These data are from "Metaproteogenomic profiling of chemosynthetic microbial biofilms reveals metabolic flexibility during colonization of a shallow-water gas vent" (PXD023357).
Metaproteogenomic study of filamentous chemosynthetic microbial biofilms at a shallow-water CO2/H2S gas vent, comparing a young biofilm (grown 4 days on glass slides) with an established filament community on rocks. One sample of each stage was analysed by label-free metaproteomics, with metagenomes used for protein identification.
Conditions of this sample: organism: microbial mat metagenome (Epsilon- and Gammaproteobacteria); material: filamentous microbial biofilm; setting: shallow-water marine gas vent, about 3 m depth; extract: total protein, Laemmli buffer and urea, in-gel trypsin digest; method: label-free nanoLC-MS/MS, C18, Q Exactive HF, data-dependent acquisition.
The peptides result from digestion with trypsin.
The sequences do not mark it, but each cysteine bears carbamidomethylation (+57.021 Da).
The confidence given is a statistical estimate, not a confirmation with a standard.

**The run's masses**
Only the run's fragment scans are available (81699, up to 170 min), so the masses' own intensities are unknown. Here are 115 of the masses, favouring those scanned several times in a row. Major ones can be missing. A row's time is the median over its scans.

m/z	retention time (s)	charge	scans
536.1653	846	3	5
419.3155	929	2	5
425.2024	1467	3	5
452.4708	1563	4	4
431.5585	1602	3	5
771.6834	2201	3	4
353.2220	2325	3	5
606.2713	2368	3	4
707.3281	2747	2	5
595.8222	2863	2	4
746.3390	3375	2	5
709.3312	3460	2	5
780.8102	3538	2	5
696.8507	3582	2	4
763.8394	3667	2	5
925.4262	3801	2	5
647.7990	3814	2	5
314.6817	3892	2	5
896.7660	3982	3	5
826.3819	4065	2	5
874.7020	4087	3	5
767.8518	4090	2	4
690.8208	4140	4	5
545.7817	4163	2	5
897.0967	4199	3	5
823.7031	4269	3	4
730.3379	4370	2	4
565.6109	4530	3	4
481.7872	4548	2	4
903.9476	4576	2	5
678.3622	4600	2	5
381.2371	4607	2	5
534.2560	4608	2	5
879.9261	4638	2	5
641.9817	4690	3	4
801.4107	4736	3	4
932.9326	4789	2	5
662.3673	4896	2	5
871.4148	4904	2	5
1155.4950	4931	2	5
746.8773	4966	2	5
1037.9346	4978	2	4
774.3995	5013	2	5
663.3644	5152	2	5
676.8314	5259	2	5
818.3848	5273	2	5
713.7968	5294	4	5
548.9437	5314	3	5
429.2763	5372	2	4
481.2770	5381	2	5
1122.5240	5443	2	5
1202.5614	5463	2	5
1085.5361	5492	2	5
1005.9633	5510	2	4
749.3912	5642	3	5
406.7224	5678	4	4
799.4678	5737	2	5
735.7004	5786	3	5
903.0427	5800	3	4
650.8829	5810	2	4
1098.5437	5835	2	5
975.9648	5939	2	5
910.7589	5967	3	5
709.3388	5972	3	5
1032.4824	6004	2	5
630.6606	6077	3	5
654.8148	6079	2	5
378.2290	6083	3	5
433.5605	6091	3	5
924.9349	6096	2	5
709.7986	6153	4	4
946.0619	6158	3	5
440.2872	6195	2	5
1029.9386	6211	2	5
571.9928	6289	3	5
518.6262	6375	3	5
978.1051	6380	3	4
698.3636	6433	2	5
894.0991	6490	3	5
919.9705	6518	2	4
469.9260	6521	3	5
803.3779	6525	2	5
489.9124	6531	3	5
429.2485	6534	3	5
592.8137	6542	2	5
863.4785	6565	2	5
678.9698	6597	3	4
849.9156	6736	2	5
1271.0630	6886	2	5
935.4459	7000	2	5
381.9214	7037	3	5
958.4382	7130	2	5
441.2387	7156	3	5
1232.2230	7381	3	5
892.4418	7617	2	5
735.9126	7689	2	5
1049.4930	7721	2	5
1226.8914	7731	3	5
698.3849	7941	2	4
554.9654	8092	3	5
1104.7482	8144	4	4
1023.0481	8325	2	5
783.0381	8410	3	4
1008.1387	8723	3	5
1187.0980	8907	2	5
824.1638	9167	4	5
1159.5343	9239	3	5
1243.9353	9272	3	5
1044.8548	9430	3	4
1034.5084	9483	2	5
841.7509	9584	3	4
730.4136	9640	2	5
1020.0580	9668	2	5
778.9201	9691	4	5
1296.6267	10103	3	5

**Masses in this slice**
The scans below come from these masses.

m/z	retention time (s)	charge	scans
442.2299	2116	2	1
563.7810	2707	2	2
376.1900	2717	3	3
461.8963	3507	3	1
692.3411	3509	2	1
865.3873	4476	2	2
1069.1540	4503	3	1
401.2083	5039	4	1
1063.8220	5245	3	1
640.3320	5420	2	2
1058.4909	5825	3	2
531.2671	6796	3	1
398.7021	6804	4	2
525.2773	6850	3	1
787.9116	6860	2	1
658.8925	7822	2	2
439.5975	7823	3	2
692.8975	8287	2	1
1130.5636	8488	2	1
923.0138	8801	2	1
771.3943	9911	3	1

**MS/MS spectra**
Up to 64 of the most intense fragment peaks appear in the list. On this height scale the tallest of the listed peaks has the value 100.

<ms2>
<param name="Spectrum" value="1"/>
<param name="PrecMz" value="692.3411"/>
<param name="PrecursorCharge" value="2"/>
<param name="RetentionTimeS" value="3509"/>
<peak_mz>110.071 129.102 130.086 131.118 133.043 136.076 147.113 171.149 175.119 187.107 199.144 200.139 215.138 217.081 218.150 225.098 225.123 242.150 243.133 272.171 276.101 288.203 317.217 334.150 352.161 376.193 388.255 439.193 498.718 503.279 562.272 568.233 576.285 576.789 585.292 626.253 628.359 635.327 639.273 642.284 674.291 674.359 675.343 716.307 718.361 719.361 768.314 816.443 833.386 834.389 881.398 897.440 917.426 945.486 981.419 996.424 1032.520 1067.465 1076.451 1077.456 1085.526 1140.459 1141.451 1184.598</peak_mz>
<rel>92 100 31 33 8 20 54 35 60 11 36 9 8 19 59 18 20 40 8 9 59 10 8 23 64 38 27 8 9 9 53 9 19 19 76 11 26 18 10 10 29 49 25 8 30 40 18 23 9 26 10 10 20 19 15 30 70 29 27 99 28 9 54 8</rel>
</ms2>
Annotated peaks:
147.113 → y1
218.150 → y2
317.217 → y3
388.255 → y4
503.279 → y5
816.443 → y8
945.486 → y9
1032.520 → y10
585.292 → y11 2+
352.161 → b3
439.193 → b4
568.233 → b5
639.273 → b6
768.314 → b7
881.398 → b8
996.424 → b9
498.718 → b9 2+
1067.465 → b10
129.102 → y1-H2O
130.086 → y1-NH3
200.139 → y2-H2O
576.285 → y11-H2O 2+
334.150 → b3-H2O
187.107 → a2
242.150 → int(AVA)
110.071 → imm H
576.789 → y11-H2O 2+ isotope
Rank 1: DVHSEAELDAVAK
Reliability: 99%

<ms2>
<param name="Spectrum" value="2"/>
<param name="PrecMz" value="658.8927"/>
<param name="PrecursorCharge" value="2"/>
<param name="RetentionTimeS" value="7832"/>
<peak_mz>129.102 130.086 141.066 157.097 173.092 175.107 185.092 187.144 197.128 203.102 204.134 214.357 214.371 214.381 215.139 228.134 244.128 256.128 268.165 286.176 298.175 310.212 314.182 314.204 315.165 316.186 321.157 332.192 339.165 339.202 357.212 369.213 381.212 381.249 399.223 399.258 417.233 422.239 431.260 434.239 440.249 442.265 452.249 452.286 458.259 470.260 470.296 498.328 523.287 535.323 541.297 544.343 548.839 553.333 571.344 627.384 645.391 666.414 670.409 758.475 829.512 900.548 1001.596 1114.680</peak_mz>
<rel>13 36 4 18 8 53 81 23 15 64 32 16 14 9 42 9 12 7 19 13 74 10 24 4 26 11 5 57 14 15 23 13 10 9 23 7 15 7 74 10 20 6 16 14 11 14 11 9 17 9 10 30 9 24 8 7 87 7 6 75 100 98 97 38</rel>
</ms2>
Annotated peaks:
204.134 → y2
332.192 → y3
431.260 → y4
544.343 → y5
645.391 → y6
758.475 → y7
829.512 → y8
900.548 → y9
1001.596 → y10
1114.680 → y11
203.102 → b2
316.186 → b3
417.233 → b4
129.102 → y1-H2O
130.086 → y1-NH3
314.182 → y3-H2O
315.165 → y3-NH3
627.384 → y6-H2O
442.265 → y9-NH3 2+
548.839 → y11-H2O 2+
185.092 → b2-H2O
298.175 → b3-H2O
399.223 → b4-H2O
470.260 → b5-H2O
541.297 → b6-H2O
175.107 → a2
173.092 → int(TA)
187.144 → int(TL-CO)
197.128 → int(TL-H2O)
215.139 → int(TL)
228.134 → int(VQ)
244.128 → int(TAA)
268.165 → int(LTA-H2O)
286.176 → int(LTA)
314.204 → int(TIV)
357.212 → int(LTAA)
399.258 → int(ALTI)
Rank 1: TTLTAALTIVQGK
Reliability: 99%

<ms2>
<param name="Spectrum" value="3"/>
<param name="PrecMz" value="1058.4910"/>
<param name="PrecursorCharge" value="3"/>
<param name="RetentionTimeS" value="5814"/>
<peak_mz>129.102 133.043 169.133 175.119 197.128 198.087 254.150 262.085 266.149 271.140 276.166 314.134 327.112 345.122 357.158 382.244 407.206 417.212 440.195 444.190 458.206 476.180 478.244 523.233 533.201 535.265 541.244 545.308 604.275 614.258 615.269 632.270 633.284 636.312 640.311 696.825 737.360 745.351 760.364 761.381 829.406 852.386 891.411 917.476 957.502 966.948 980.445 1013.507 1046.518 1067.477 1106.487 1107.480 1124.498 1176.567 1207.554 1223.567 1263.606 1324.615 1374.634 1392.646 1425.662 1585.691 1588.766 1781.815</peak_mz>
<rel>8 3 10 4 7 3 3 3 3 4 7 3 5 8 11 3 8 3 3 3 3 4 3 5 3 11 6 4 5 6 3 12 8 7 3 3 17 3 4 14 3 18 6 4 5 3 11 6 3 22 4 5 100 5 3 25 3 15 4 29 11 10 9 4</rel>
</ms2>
Annotated peaks:
175.119 → y1
276.166 → y2
407.206 → y3
478.244 → y4
535.265 → y5
636.312 → y6
737.360 → y7
852.386 → y8
980.445 → y9
1067.477 → y10
1124.498 → y11
1223.567 → y12
1324.615 → y13
1425.662 → y14
1585.691 → y15
1781.815 → y17
891.411 → y17 2+
1207.554 → y23 2+
476.180 → b5
533.201 → b6
632.270 → b7
760.364 → b8
1013.507 → b11
1176.567 → b12
1263.606 → b13
1392.646 → b14
696.825 → b14 2+
745.351 → b15 2+
1588.766 → b16
1106.487 → y11-H2O
1107.480 → y11-NH3
198.087 → b3-H2O
614.258 → b7-H2O
1374.634 → b14-H2O
966.948 → b19-H2O 2+
604.275 → a7
169.133 → int(PV-CO)
197.128 → int(PV)
254.150 → int(PGV)
262.085 → int(CT)
314.134 → int(SEP)
357.158 → int(PVC)
382.244 → int(GVKP)
417.212 → int(PGVY)
458.206 → int(PVCT)
633.284 → int(PGVYSE)
133.043 → imm C(cam)
Rank 1: ASGMEGVKPGVYSEPVCTTVGSQDTTGAMTR
Reliability: 99%

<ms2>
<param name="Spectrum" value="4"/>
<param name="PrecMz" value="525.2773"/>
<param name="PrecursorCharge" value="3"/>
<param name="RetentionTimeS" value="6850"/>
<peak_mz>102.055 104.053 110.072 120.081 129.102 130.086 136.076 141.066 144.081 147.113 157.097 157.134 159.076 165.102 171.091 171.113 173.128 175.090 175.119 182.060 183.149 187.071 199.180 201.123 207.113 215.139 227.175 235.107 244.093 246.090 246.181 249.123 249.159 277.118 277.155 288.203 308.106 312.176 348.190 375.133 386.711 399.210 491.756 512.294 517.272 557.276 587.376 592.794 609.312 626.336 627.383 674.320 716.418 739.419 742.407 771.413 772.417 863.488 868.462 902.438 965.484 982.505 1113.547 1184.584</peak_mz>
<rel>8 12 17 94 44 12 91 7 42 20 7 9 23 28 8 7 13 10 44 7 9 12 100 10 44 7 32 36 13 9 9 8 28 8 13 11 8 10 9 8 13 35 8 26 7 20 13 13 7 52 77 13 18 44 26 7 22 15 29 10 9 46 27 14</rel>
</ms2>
Annotated peaks:
175.119 → y1
312.176 → y2
399.210 → y3
512.294 → y4
626.336 → y5
739.419 → y6
868.462 → y7
982.505 → y8
491.756 → y8 2+
1113.547 → y9
557.276 → y9 2+
1184.584 → y10
592.794 → y10 2+
674.320 → y11 2+
227.175 → b2
609.312 → y5-NH3
965.484 → y8-NH3
199.180 → a2
173.128 → int(LS-CO)
201.123 → int(LS)
207.113 → int(YA-CO)
235.107 → int(YA)
244.093 → int(NE)
246.090 → int(MN)
249.159 → int(LY-CO)
277.155 → int(LY)
348.190 → int(LYA)
375.133 → int(MNE)
102.055 → imm E
104.053 → imm M
110.072 → imm H
136.076 → imm Y
Rank 1: ILYAMNELNLSHR
Reliability: 99%

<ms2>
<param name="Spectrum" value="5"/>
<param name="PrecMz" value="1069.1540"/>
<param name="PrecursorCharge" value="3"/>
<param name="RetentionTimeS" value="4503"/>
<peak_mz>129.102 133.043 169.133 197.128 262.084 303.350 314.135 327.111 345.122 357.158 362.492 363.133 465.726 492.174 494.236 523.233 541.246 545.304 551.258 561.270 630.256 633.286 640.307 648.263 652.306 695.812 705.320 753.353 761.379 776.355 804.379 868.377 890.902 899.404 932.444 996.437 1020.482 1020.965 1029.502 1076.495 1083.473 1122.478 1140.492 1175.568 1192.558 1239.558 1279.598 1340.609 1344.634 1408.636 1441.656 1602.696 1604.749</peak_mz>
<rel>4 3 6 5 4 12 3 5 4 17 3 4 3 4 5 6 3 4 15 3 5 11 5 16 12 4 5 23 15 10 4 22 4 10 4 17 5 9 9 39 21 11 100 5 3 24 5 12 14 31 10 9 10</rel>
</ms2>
Annotated peaks:
494.236 → y4
551.258 → y5
652.306 → y6
753.353 → y7
868.377 → y8
996.437 → y9
1083.473 → y10
1140.492 → y11
1239.558 → y12
1340.609 → y13
1441.656 → y14
899.404 → y17 2+
363.133 → b4
492.174 → b5
648.263 → b7
776.355 → b8
1029.502 → b11
1192.558 → b12
1279.598 → b13
640.307 → b13 2+
1408.636 → b14
1604.749 → b16
804.379 → y8-CH4SO
932.444 → y9-CH4SO
1076.495 → y11-CH4SO
1122.478 → y11-H2O
1175.568 → y12-CH4SO
890.902 → y17-NH3 2+
345.122 → b4-H2O
630.256 → b7-H2O
1344.634 → b14-CH4SO
695.812 → b14-H2O 2+
169.133 → int(PV-CO)
197.128 → int(PV)
262.084 → int(CT)
314.135 → int(SEP)
357.158 → int(PVC)
633.286 → int(PGVYSE)
133.043 → imm C(cam)
Rank 1: ASGM(+15.99)EGVKPGVYSEPVCTTVGSQDTTGAM(+15.99)TR
Reliability: 99%

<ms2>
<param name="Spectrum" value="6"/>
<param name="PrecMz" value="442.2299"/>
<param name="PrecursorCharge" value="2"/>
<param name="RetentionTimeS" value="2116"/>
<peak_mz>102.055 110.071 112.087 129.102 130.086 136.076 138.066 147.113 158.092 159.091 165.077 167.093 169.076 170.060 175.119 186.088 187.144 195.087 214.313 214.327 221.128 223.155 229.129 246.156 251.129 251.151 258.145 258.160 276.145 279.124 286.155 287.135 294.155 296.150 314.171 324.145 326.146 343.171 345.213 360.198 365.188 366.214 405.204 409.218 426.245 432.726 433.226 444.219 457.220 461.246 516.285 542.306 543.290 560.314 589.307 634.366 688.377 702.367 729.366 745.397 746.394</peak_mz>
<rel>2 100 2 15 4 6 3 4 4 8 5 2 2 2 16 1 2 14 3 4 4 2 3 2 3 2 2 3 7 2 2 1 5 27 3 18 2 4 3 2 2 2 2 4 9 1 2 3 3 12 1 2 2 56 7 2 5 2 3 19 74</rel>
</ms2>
Annotated peaks:
175.119 → y1
246.156 → y2
360.198 → y3
461.246 → y4
560.314 → y5
746.394 → y6
324.145 → b2
158.092 → y1-NH3
229.129 → y2-NH3
343.171 → y3-NH3
444.219 → y4-NH3
542.306 → y5-H2O
543.290 → y5-NH3
729.366 → y6-NH3
365.188 → y6-NH3 2+
405.204 → b3-H2O
296.150 → a2
433.226 → precursor-H2O 2+
186.088 → int(NA)
258.160 → int(WV-CO)
286.155 → int(WV)
287.135 → int(TNA)
110.071 → imm H
112.087 → imm R-NH3
159.091 → imm W
Rank 1: HWVTNAR
Reliability: 99%

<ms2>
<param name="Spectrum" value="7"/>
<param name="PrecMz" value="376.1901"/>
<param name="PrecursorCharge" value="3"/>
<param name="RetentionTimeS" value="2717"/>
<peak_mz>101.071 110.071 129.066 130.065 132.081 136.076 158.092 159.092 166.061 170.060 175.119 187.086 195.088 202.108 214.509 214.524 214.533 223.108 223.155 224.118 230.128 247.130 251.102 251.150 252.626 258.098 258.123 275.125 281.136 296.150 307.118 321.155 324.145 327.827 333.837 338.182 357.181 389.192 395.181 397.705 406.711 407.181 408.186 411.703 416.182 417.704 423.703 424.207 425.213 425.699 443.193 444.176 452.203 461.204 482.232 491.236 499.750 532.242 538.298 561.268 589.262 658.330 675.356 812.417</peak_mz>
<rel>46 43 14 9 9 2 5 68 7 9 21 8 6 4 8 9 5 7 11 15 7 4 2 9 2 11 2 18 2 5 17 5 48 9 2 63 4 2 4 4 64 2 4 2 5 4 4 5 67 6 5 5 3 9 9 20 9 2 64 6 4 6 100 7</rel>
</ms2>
Annotated peaks:
175.119 → y1
338.182 → y2
425.213 → y3
538.298 → y4
675.356 → y5
812.417 → y6
406.711 → y6 2+
499.750 → y7 2+
357.181 → y8 3+
129.066 → b2
452.203 → b4
589.262 → b5
158.092 → y1-NH3
321.155 → y2-NH3
408.186 → y3-NH3
658.330 → y5-NH3
397.705 → y6-H2O 2+
491.236 → y7-NH3 2+
101.071 → a2
424.207 → a4
561.268 → a5
223.108 → int(SY-CO)
223.155 → int(HI-CO)
230.128 → int(AW-CO)
247.130 → int(HH-CO)
251.102 → int(SY)
251.150 → int(HI)
258.123 → int(AW)
275.125 → int(HH)
296.150 → int(WH-CO)
324.145 → int(WH)
395.181 → int(AWH)
461.204 → int(WHH)
532.242 → int(AWHH)
110.071 → imm H
136.076 → imm Y
159.092 → imm W
Rank 1: GAWHHISYR
Reliability: 99%

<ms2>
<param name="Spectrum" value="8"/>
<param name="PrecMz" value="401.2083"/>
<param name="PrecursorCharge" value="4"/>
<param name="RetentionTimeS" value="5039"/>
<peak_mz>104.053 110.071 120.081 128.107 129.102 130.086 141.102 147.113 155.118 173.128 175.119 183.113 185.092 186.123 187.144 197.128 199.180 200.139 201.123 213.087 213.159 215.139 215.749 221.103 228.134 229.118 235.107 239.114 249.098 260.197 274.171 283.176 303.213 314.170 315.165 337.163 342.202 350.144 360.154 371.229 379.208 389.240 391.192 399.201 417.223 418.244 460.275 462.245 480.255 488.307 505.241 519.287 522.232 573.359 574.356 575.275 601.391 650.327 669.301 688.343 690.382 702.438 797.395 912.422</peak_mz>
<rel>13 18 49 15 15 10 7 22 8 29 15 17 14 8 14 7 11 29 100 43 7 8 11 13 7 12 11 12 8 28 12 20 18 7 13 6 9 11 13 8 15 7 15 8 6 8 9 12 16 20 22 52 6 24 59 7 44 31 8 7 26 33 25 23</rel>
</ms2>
Annotated peaks:
147.113 → y1
303.213 → y2
418.244 → y3
519.287 → y4
650.327 → y5
797.395 → y6
399.201 → y6 2+
912.422 → y7
505.241 → y8 2+
337.163 → y8 3+
379.208 → b3
480.255 → b4
129.102 → y1-H2O
130.086 → y1-NH3
462.245 → b4-H2O
360.154 → int(PDF)
104.053 → imm M
110.071 → imm H
120.081 → imm F
Rank 1: LQHTLPDFMTDRK
Reliability: 99%

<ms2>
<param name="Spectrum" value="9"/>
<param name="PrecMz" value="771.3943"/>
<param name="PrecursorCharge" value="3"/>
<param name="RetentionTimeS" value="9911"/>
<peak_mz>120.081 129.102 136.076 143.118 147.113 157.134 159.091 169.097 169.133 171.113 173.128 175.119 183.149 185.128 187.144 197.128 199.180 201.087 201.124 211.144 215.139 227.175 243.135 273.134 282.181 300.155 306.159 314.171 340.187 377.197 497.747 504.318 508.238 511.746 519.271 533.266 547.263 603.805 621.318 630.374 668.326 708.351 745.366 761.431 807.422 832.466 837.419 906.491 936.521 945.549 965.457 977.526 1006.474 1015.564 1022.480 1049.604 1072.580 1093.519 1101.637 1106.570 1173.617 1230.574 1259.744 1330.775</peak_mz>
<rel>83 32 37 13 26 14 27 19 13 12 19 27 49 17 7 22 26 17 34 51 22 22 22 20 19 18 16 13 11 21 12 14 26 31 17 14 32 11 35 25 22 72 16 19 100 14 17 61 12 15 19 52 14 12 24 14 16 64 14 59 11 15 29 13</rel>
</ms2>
Annotated peaks:
175.119 → y1
306.159 → y2
377.197 → y3
508.238 → y4
621.318 → y5
708.351 → y6
807.422 → y7
906.491 → y8
977.526 → y9
1106.570 → y10
965.457 → b10
1022.480 → b11
511.746 → b11 2+
1093.519 → b12
547.263 → b12 2+
603.805 → b13 2+
668.326 → b14 2+
837.419 → b18-H2O 2+
143.118 → int(IG-CO)
157.134 → int(AI-CO)
171.113 → int(IG)
173.128 → int(SL-CO)
185.128 → int(AI)
201.087 → int(EA)
201.124 → int(SL)
215.139 → int(IE-CO)
243.135 → int(IE)
300.155 → int(EAV)
314.171 → int(AIE)
Rank 1: GQIGHCLGAAGAIEAVVSLMAMR
Reliability: 98%

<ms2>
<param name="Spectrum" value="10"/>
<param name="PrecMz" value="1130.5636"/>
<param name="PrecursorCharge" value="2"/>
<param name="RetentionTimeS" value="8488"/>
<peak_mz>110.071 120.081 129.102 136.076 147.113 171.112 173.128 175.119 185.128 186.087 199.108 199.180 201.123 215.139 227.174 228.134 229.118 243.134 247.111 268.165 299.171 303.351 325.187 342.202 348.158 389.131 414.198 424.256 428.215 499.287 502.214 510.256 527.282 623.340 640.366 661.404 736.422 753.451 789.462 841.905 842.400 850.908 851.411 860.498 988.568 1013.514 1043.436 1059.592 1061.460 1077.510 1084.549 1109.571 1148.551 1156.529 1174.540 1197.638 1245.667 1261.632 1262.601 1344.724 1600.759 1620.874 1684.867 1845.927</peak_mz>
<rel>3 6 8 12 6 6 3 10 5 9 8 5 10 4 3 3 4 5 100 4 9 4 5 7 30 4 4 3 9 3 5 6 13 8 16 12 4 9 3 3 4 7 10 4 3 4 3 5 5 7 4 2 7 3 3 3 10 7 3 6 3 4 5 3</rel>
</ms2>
Annotated peaks:
247.111 → y2
348.158 → y3
186.087 → b2
299.171 → b3
428.215 → b4
527.282 → b5
640.366 → b6
753.451 → b7
850.908 → b15 2+
510.256 → b5-NH3
623.340 → b6-NH3
736.422 → b7-NH3
841.905 → b15-H2O 2+
842.400 → b15-NH3 2+
499.287 → a5
171.112 → int(TP-CO)
173.128 → int(VT-CO)
199.108 → int(TP)
199.180 → int(LL-CO)
201.123 → int(VT)
215.139 → int(TI)
227.174 → int(LL)
228.134 → int(NI)
229.118 → int(EV)
243.134 → int(IE)
342.202 → int(IEV)
851.411 → b15 2+ isotope
Rank 1: ANIEVLLMDNKNEDTIVTPM
Reliability: 99%

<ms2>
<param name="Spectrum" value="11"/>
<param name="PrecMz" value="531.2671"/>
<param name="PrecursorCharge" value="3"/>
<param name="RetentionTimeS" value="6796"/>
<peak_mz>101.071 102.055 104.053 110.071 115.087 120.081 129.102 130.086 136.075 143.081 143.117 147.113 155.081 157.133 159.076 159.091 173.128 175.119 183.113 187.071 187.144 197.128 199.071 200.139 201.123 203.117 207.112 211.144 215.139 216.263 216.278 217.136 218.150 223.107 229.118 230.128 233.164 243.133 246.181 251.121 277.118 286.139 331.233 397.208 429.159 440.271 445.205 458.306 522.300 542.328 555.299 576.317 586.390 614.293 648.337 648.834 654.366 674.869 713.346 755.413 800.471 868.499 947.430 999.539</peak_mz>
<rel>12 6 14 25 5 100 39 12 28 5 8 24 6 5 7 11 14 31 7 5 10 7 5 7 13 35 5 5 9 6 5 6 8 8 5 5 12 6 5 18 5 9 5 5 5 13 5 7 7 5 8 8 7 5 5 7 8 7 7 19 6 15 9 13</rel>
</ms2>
Annotated peaks:
175.119 → y1
440.271 → y3
555.299 → y4
654.366 → y5
755.413 → y6
868.499 → y7
999.539 → y8
648.337 → y10-H2O 2+
648.834 → y10-NH3 2+
251.121 → a2
101.071 → imm Q
104.053 → imm M
110.071 → imm H
120.081 → imm F
159.091 → imm W
Rank 1: FMQWMLTVDHKR
Reliability: 99%

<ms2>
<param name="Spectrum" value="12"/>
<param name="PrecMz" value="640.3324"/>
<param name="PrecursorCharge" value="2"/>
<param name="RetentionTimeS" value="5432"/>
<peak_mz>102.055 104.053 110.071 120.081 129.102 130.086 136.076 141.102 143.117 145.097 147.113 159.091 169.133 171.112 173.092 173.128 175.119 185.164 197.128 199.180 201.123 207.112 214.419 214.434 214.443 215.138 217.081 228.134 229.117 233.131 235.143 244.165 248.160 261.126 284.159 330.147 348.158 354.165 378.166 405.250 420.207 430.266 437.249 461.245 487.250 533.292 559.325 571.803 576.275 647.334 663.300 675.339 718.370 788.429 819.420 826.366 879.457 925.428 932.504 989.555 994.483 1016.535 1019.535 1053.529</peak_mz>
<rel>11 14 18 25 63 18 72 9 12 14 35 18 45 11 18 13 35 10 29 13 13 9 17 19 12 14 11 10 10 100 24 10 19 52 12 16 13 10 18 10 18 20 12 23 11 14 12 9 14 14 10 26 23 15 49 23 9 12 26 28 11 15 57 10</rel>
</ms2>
Annotated peaks:
147.113 → y1
248.160 → y2
420.207 → y4
533.292 → y5
647.334 → y6
718.370 → y7
819.420 → y8
932.504 → y9
1019.535 → y10
261.126 → b2
348.158 → b3
461.245 → b4
129.102 → y1-H2O
130.086 → y1-NH3
197.128 → b2-CH4SO
284.159 → b3-CH4SO
330.147 → b3-H2O
233.131 → a2
104.053 → imm M
Rank 1: M(+15.99)LSITANLGDTK
Reliability: 99%

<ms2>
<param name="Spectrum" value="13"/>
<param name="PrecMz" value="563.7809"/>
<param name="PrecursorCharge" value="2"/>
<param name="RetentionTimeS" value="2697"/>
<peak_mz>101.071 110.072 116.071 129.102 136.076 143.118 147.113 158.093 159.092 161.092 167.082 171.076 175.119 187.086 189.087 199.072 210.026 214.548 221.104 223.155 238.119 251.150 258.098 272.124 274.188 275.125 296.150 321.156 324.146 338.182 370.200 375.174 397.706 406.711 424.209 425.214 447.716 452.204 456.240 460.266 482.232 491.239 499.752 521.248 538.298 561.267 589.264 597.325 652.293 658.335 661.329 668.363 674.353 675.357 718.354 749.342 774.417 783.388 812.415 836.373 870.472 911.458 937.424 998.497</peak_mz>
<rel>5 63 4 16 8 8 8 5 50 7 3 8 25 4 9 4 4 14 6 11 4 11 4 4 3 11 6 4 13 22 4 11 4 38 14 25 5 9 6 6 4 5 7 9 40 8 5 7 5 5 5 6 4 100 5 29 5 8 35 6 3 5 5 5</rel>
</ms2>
Same neutral mass as scan 7, at another charge and at about the same time. Shared peaks include scan 7's y1, y2, y3, y4, y5, y6, y6 2+ and y7 2+.
Annotated peaks:
175.119 → y1
338.182 → y2
425.214 → y3
538.298 → y4
675.357 → y5
812.415 → y6
406.711 → y6 2+
998.497 → y7
499.752 → y7 2+
452.204 → b4
589.264 → b5
158.093 → y1-NH3
321.156 → y2-NH3
658.335 → y5-NH3
397.706 → y6-H2O 2+
491.239 → y7-NH3 2+
101.071 → a2
424.209 → a4
561.267 → a5
223.155 → int(HI-CO)
251.150 → int(HI)
275.125 → int(HH)
296.150 → int(WH-CO)
324.146 → int(WH)
110.072 → imm H
136.076 → imm Y
159.092 → imm W
Rank 1: GAWHHISYR
Reliability: 99%

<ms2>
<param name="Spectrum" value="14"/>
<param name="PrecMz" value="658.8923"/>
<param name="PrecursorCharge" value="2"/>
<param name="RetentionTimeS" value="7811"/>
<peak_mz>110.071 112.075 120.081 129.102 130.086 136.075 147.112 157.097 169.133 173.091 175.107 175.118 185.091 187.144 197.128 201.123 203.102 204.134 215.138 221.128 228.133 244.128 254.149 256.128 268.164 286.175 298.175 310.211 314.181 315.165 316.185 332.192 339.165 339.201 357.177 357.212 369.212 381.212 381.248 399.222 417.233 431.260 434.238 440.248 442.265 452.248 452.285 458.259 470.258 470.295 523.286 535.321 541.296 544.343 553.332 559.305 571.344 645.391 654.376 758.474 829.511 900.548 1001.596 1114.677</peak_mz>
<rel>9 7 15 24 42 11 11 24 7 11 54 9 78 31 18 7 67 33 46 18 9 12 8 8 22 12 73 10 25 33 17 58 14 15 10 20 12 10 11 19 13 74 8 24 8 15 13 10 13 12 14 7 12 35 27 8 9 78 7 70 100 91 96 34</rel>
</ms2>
The same precursor as scan 2 and at about the same time. Recurring here: that scan's y4, y5, y6, y7, y8, y9, y10 and y11.
Annotated peaks:
147.112 → y1
204.134 → y2
332.192 → y3
431.260 → y4
544.343 → y5
645.391 → y6
758.474 → y7
829.511 → y8
900.548 → y9
1001.596 → y10
1114.677 → y11
203.102 → b2
316.185 → b3
417.233 → b4
559.305 → b6
129.102 → y1-H2O
130.086 → y1-NH3
314.181 → y3-H2O
315.165 → y3-NH3
442.265 → y9-NH3 2+
185.091 → b2-H2O
298.175 → b3-H2O
399.222 → b4-H2O
470.258 → b5-H2O
541.296 → b6-H2O
654.376 → b7-H2O
175.107 → a2
173.091 → int(TA)
187.144 → int(TL-CO)
197.128 → int(TL-H2O)
215.138 → int(TL)
228.133 → int(VQ)
244.128 → int(TAA)
268.164 → int(LTA-H2O)
286.175 → int(LTA)
357.212 → int(LTAA)
Rank 1: TTLTAALTIVQGK
Reliability: 99%

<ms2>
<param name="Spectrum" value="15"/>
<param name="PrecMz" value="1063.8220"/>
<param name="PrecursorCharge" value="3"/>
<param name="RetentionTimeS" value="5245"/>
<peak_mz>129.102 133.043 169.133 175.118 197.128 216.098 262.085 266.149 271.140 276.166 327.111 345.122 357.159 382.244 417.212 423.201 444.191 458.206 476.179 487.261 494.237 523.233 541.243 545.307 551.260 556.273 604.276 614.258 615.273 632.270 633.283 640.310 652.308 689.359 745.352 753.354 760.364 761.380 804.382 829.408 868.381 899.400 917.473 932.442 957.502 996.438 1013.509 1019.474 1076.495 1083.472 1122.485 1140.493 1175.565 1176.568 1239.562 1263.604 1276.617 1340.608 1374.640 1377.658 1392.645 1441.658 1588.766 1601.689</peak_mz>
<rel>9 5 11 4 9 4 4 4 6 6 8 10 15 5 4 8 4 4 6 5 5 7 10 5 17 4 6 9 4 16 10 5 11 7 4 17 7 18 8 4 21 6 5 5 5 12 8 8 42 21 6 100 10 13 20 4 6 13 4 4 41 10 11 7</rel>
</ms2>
Relative to scan 5, the neutral mass is about 16.00 Da lighter. Recurring here: scan 5's y8, y9, y10, y11, y12, y13, y14 and y17 2+. Moved by the same mass: that scan's b5 to 476.179, b7 to 632.270, b8 to 760.364, b11 to 1013.509, b12 to 1176.568.
Annotated peaks:
175.118 → y1
276.166 → y2
423.201 → y3
494.237 → y4
551.260 → y5
652.308 → y6
753.354 → y7
868.381 → y8
996.438 → y9
1083.472 → y10
1140.493 → y11
1239.562 → y12
1340.608 → y13
1441.658 → y14
1601.689 → y15
899.400 → y17 2+
216.098 → b3
476.179 → b5
632.270 → b7
760.364 → b8
1013.509 → b11
1176.568 → b12
1263.604 → b13
1392.645 → b14
745.352 → b15 2+
1588.766 → b16
487.261 → y5-CH4SO
689.359 → y7-CH4SO
804.382 → y8-CH4SO
932.442 → y9-CH4SO
1019.474 → y10-CH4SO
1076.495 → y11-CH4SO
1122.485 → y11-H2O
1175.565 → y12-CH4SO
1276.617 → y13-CH4SO
1377.658 → y14-CH4SO
614.258 → b7-H2O
1374.640 → b14-H2O
604.276 → a7
169.133 → int(PV-CO)
197.128 → int(PV)
262.085 → int(CT)
357.159 → int(PVC)
382.244 → int(GVKP)
417.212 → int(PGVY)
458.206 → int(PVCT)
633.283 → int(PGVYSE)
133.043 → imm C(cam)
Rank 1: ASGMEGVKPGVYSEPVCTTVGSQDTTGAM(+15.99)TR
Reliability: 99%

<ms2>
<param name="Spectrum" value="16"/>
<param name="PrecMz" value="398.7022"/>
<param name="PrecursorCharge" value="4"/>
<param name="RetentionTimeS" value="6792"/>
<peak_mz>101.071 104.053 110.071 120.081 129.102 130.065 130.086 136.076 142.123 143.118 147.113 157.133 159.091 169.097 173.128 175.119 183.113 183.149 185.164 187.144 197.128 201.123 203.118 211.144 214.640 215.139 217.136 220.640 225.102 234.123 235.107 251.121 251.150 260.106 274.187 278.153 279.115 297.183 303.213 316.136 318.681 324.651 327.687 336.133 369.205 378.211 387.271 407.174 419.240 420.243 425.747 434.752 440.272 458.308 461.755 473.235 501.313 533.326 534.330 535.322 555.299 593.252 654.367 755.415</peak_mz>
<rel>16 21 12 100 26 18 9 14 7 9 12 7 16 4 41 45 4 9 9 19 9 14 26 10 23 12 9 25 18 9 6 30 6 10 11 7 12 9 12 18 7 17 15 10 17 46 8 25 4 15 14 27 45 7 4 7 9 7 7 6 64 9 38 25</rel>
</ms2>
Same neutral mass as scan 11, in a different charge state and at about the same time. The peaks in common include that scan's y1, y3, y4, y5 and y6.
Annotated peaks:
175.119 → y1
303.213 → y2
440.272 → y3
220.640 → y3 2+
555.299 → y4
278.153 → y4 2+
654.367 → y5
327.687 → y5 2+
755.415 → y6
378.211 → y6 2+
434.752 → y7 2+
279.115 → b2
407.174 → b3
593.252 → b4
318.681 → y5-H2O 2+
369.205 → y6-H2O 2+
425.747 → y7-H2O 2+
251.121 → a2
173.128 → int(TV-CO)
183.113 → int(TV-H2O)
187.144 → int(LT-CO)
197.128 → int(LT-H2O)
201.123 → int(TV)
215.139 → int(LT)
260.106 → int(MQ)
101.071 → imm Q
104.053 → imm M
110.071 → imm H
120.081 → imm F
159.091 → imm W
Rank 1: FMQWMLTVDHKR
Reliability: 99%

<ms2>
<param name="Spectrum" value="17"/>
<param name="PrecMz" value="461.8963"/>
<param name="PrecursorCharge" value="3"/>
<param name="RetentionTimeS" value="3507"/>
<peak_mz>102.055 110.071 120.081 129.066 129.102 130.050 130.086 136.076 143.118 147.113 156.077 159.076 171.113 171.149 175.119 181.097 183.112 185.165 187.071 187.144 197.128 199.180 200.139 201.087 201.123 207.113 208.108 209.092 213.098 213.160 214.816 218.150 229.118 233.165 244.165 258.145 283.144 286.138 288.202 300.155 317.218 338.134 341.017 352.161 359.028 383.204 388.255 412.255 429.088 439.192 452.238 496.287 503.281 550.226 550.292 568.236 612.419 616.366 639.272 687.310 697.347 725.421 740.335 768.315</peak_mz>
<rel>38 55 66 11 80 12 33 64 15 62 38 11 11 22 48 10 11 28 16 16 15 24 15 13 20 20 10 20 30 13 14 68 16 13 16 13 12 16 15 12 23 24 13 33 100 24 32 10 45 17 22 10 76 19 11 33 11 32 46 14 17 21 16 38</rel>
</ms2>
The same neutral mass as scan 1, in a different charge state and at about the same time. Recurring here: that scan's b5, b6, b7, y1, y2, y3, y4 and y5.
Annotated peaks:
147.113 → y1
218.150 → y2
317.218 → y3
388.255 → y4
503.281 → y5
616.366 → y6
352.161 → b3
439.192 → b4
568.236 → b5
639.272 → b6
768.315 → b7
129.102 → y1-H2O
130.086 → y1-NH3
200.139 → y2-H2O
201.123 → y2-NH3
550.226 → b5-H2O
286.138 → int(DAV)
300.155 → int(LDA)
102.055 → imm E
110.071 → imm H
Rank 1: DVHSEAELDAVAK
Reliability: 99%

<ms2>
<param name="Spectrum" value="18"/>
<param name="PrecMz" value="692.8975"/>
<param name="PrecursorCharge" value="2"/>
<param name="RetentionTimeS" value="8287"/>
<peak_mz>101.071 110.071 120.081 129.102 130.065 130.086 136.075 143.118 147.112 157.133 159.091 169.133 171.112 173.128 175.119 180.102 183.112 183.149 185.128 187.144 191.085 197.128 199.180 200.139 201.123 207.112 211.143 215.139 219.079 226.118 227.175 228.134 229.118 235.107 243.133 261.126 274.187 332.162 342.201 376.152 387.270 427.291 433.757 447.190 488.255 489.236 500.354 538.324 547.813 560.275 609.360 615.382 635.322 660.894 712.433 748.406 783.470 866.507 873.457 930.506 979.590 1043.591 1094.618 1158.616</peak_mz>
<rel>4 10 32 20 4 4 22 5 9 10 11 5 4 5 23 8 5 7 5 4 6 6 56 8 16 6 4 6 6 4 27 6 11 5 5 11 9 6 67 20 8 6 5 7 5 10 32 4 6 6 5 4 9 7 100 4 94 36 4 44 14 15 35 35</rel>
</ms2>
Annotated peaks:
175.119 → y1
274.187 → y2
387.270 → y3
500.354 → y4
615.382 → y5
712.433 → y6
783.470 → y7
930.506 → y8
1043.591 → y9
1158.616 → y10
227.175 → b2
342.201 → b3
866.507 → y8-CH4SO
979.590 → y9-CH4SO
1094.618 → y10-CH4SO
538.324 → b5-CH4SO
609.360 → b6-CH4SO
199.180 → a2
660.894 → precursor-CH4SO 2+
191.085 → int(M(+15.99)A-CO)
201.123 → int(LD-CO)
219.079 → int(M(+15.99)A)
229.118 → int(LD)
261.126 → int(LM(+15.99))
332.162 → int(LM(+15.99)A)
376.152 → int(DLM(+15.99))
447.190 → int(DLM(+15.99)A)
489.236 → int(LDLM(+15.99))
Rank 1: LLDLM(+15.99)APDIIVR
Reliability: 99%

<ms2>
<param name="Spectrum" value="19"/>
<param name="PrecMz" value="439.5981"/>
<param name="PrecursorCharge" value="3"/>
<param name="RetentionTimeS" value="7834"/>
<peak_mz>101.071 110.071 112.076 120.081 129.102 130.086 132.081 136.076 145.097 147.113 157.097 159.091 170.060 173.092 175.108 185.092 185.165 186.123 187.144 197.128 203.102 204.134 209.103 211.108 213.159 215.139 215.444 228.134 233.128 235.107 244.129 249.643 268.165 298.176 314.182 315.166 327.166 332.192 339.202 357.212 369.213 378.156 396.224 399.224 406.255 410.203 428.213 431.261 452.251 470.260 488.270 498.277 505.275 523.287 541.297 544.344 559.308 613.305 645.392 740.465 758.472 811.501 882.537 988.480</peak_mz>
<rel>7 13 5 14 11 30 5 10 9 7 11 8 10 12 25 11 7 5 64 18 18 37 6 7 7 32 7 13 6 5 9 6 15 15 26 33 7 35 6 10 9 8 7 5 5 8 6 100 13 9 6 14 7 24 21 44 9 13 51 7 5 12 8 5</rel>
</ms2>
The same neutral mass as scan 2, at another charge and at about the same time. Recurring here: that scan's b2, y2, y3, y4, y5, y6 and y7.
Annotated peaks:
147.113 → y1
204.134 → y2
332.192 → y3
431.261 → y4
544.344 → y5
645.392 → y6
758.472 → y7
203.102 → b2
488.270 → b5
559.308 → b6
129.102 → y1-H2O
130.086 → y1-NH3
186.123 → y2-H2O
314.182 → y3-H2O
315.166 → y3-NH3
740.465 → y7-H2O
811.501 → y8-H2O
406.255 → y8-H2O 2+
882.537 → y9-H2O
185.092 → b2-H2O
298.176 → b3-H2O
399.224 → b4-H2O
470.260 → b5-H2O
541.297 → b6-H2O
175.108 → a2
145.097 → int(TA-CO)
173.092 → int(TA)
185.165 → int(IV-CO)
187.144 → int(TL-CO)
197.128 → int(TL-H2O)
213.159 → int(IV)
215.139 → int(TL)
228.134 → int(VQ)
244.129 → int(TAA)
357.212 → int(LTAA)
101.071 → imm Q
Rank 1: TTLTAALTIVQGK
Reliability: 99%

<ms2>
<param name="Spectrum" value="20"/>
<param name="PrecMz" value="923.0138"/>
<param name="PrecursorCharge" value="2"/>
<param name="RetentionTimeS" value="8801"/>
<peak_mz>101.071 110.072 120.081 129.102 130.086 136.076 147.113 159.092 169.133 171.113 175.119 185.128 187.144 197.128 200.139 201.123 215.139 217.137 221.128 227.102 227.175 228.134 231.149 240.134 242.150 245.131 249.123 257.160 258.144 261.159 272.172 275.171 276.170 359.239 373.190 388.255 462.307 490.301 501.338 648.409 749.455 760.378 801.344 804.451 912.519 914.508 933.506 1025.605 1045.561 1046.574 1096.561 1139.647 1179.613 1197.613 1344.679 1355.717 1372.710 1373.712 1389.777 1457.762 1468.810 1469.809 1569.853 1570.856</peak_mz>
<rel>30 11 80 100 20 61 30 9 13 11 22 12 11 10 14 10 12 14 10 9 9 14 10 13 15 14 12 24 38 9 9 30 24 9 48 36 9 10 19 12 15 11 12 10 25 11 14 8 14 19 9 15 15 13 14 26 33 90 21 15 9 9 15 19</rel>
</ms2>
Annotated peaks:
147.113 → y1
275.171 → y2
388.255 → y3
501.338 → y4
648.409 → y5
749.455 → y6
912.519 → y7
1025.605 → y8
1139.647 → y9
1355.717 → y11
1468.810 → y12
1569.853 → y13
276.170 → b2
490.301 → b4
933.506 → b8
1096.561 → b9
1197.613 → b10
1344.679 → b11
1457.762 → b12
1570.856 → b13
129.102 → y1-H2O
130.086 → y1-NH3
257.160 → y2-H2O
258.144 → y2-NH3
1179.613 → b10-H2O
462.307 → a4
914.508 → precursor-NH3 2+
187.144 → int(TL-CO)
197.128 → int(TL-H2O)
200.139 → int(NI-CO)
201.123 → int(LS)
215.139 → int(TL)
221.128 → int(FT-CO)
227.175 → int(LL)
228.134 → int(NI)
242.150 → int(LQ)
249.123 → int(FT)
261.159 → int(FL)
101.071 → imm Q
120.081 → imm F
136.076 → imm Y
1469.809 → y12 isotope
Rank 1: KFTLSENIYTFLLQK
Reliability: 99%

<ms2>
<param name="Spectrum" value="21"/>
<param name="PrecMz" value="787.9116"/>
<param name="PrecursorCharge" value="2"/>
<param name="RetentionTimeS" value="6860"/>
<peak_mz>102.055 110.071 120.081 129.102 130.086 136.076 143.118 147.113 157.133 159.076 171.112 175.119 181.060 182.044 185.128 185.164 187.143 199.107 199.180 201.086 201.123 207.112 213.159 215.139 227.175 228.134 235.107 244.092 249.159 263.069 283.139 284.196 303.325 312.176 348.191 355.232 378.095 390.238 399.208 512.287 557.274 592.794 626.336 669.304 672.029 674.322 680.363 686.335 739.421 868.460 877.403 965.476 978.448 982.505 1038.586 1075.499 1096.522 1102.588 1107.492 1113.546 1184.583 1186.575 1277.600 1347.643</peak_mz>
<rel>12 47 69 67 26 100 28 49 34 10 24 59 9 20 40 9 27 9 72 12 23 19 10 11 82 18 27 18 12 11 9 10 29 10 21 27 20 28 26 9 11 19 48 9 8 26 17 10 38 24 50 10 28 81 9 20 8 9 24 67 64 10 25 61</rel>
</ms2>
Annotated peaks:
175.119 → y1
312.176 → y2
399.208 → y3
512.287 → y4
626.336 → y5
739.421 → y6
868.460 → y7
982.505 → y8
1113.546 → y9
557.274 → y9 2+
1184.583 → y10
592.794 → y10 2+
1347.643 → y11
674.322 → y11 2+
227.175 → b2
390.238 → b3
965.476 → y8-NH3
1096.522 → y9-NH3
199.180 → a2
201.123 → int(LS)
207.112 → int(YA-CO)
228.134 → int(LN)
235.107 → int(YA)
244.092 → int(NE)
348.191 → int(LYA)
102.055 → imm E
110.071 → imm H
136.076 → imm Y
Rank 1: ILYAMNELNLSHR selected as M+1
Reliability: 99%

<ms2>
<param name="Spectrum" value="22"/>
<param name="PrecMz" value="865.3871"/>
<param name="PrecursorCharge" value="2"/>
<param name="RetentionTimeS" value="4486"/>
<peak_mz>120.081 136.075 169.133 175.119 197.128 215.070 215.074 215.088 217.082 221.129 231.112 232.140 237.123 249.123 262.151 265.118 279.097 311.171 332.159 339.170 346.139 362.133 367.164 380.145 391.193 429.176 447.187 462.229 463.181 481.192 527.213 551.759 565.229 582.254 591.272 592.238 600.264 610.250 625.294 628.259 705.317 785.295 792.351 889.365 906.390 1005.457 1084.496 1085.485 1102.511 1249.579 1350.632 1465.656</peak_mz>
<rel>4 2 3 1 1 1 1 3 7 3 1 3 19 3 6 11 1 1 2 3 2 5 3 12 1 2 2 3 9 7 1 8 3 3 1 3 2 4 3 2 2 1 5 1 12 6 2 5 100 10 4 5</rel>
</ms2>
Annotated peaks: no ion series assigned
Rank 1: no peptide assigned

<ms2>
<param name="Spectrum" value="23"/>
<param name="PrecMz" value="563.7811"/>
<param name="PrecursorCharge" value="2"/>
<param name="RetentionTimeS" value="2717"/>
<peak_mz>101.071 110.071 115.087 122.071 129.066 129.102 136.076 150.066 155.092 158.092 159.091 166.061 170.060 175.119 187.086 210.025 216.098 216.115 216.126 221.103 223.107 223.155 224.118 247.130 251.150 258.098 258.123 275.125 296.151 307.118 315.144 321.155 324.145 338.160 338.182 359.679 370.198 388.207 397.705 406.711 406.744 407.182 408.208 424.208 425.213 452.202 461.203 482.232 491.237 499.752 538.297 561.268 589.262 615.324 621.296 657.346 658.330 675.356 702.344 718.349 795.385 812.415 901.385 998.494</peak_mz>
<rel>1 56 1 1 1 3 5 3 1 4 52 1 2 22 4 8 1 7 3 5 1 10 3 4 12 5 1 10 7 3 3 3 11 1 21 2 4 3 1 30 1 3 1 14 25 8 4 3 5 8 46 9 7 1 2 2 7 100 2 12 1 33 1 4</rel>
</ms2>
Same precursor as scan 13 and at about the same time. Recurring here: that scan's y2, y3, y4, y5, y6, y6 2+, y7 and y7 2+.
Annotated peaks:
175.119 → y1
338.182 → y2
425.213 → y3
538.297 → y4
675.356 → y5
812.415 → y6
406.711 → y6 2+
998.494 → y7
499.752 → y7 2+
129.066 → b2
315.144 → b3
452.202 → b4
589.262 → b5
702.344 → b6
158.092 → y1-NH3
321.155 → y2-NH3
657.346 → y5-H2O
658.330 → y5-NH3
795.385 → y6-NH3
397.705 → y6-H2O 2+
491.237 → y7-NH3 2+
101.071 → a2
424.208 → a4
561.268 → a5
223.155 → int(HI-CO)
247.130 → int(HH-CO)
251.150 → int(HI)
258.123 → int(AW)
275.125 → int(HH)
296.151 → int(WH-CO)
324.145 → int(WH)
388.207 → int(HHI)
461.203 → int(WHH)
110.071 → imm H
136.076 → imm Y
159.091 → imm W
Rank 1: GAWHHISYR
Reliability: 99%

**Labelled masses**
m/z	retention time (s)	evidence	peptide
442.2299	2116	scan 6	HWVTNAR
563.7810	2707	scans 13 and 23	GAWHHISYR
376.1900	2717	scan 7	GAWHHISYR
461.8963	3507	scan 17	DVHSEAELDAVAK
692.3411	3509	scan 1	DVHSEAELDAVAK
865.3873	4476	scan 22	unknown
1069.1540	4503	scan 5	ASGM(+15.99)EGVKPGVYSEPVCTTVGSQDTTGAM(+15.99)TR
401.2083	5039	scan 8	LQHTLPDFMTDRK
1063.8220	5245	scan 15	ASGMEGVKPGVYSEPVCTTVGSQDTTGAM(+15.99)TR
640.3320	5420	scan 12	M(+15.99)LSITANLGDTK
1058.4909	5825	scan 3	ASGMEGVKPGVYSEPVCTTVGSQDTTGAMTR
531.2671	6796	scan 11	FMQWMLTVDHKR
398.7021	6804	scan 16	FMQWMLTVDHKR
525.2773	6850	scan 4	ILYAMNELNLSHR
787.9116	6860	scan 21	ILYAMNELNLSHR selected as M+1
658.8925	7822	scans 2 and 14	TTLTAALTIVQGK
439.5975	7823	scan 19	TTLTAALTIVQGK
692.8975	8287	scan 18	LLDLM(+15.99)APDIIVR
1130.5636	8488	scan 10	ANIEVLLMDNKNEDTIVTPM
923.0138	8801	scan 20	KFTLSENIYTFLLQK
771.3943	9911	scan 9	GQIGHCLGAAGAIEAVVSLMAMR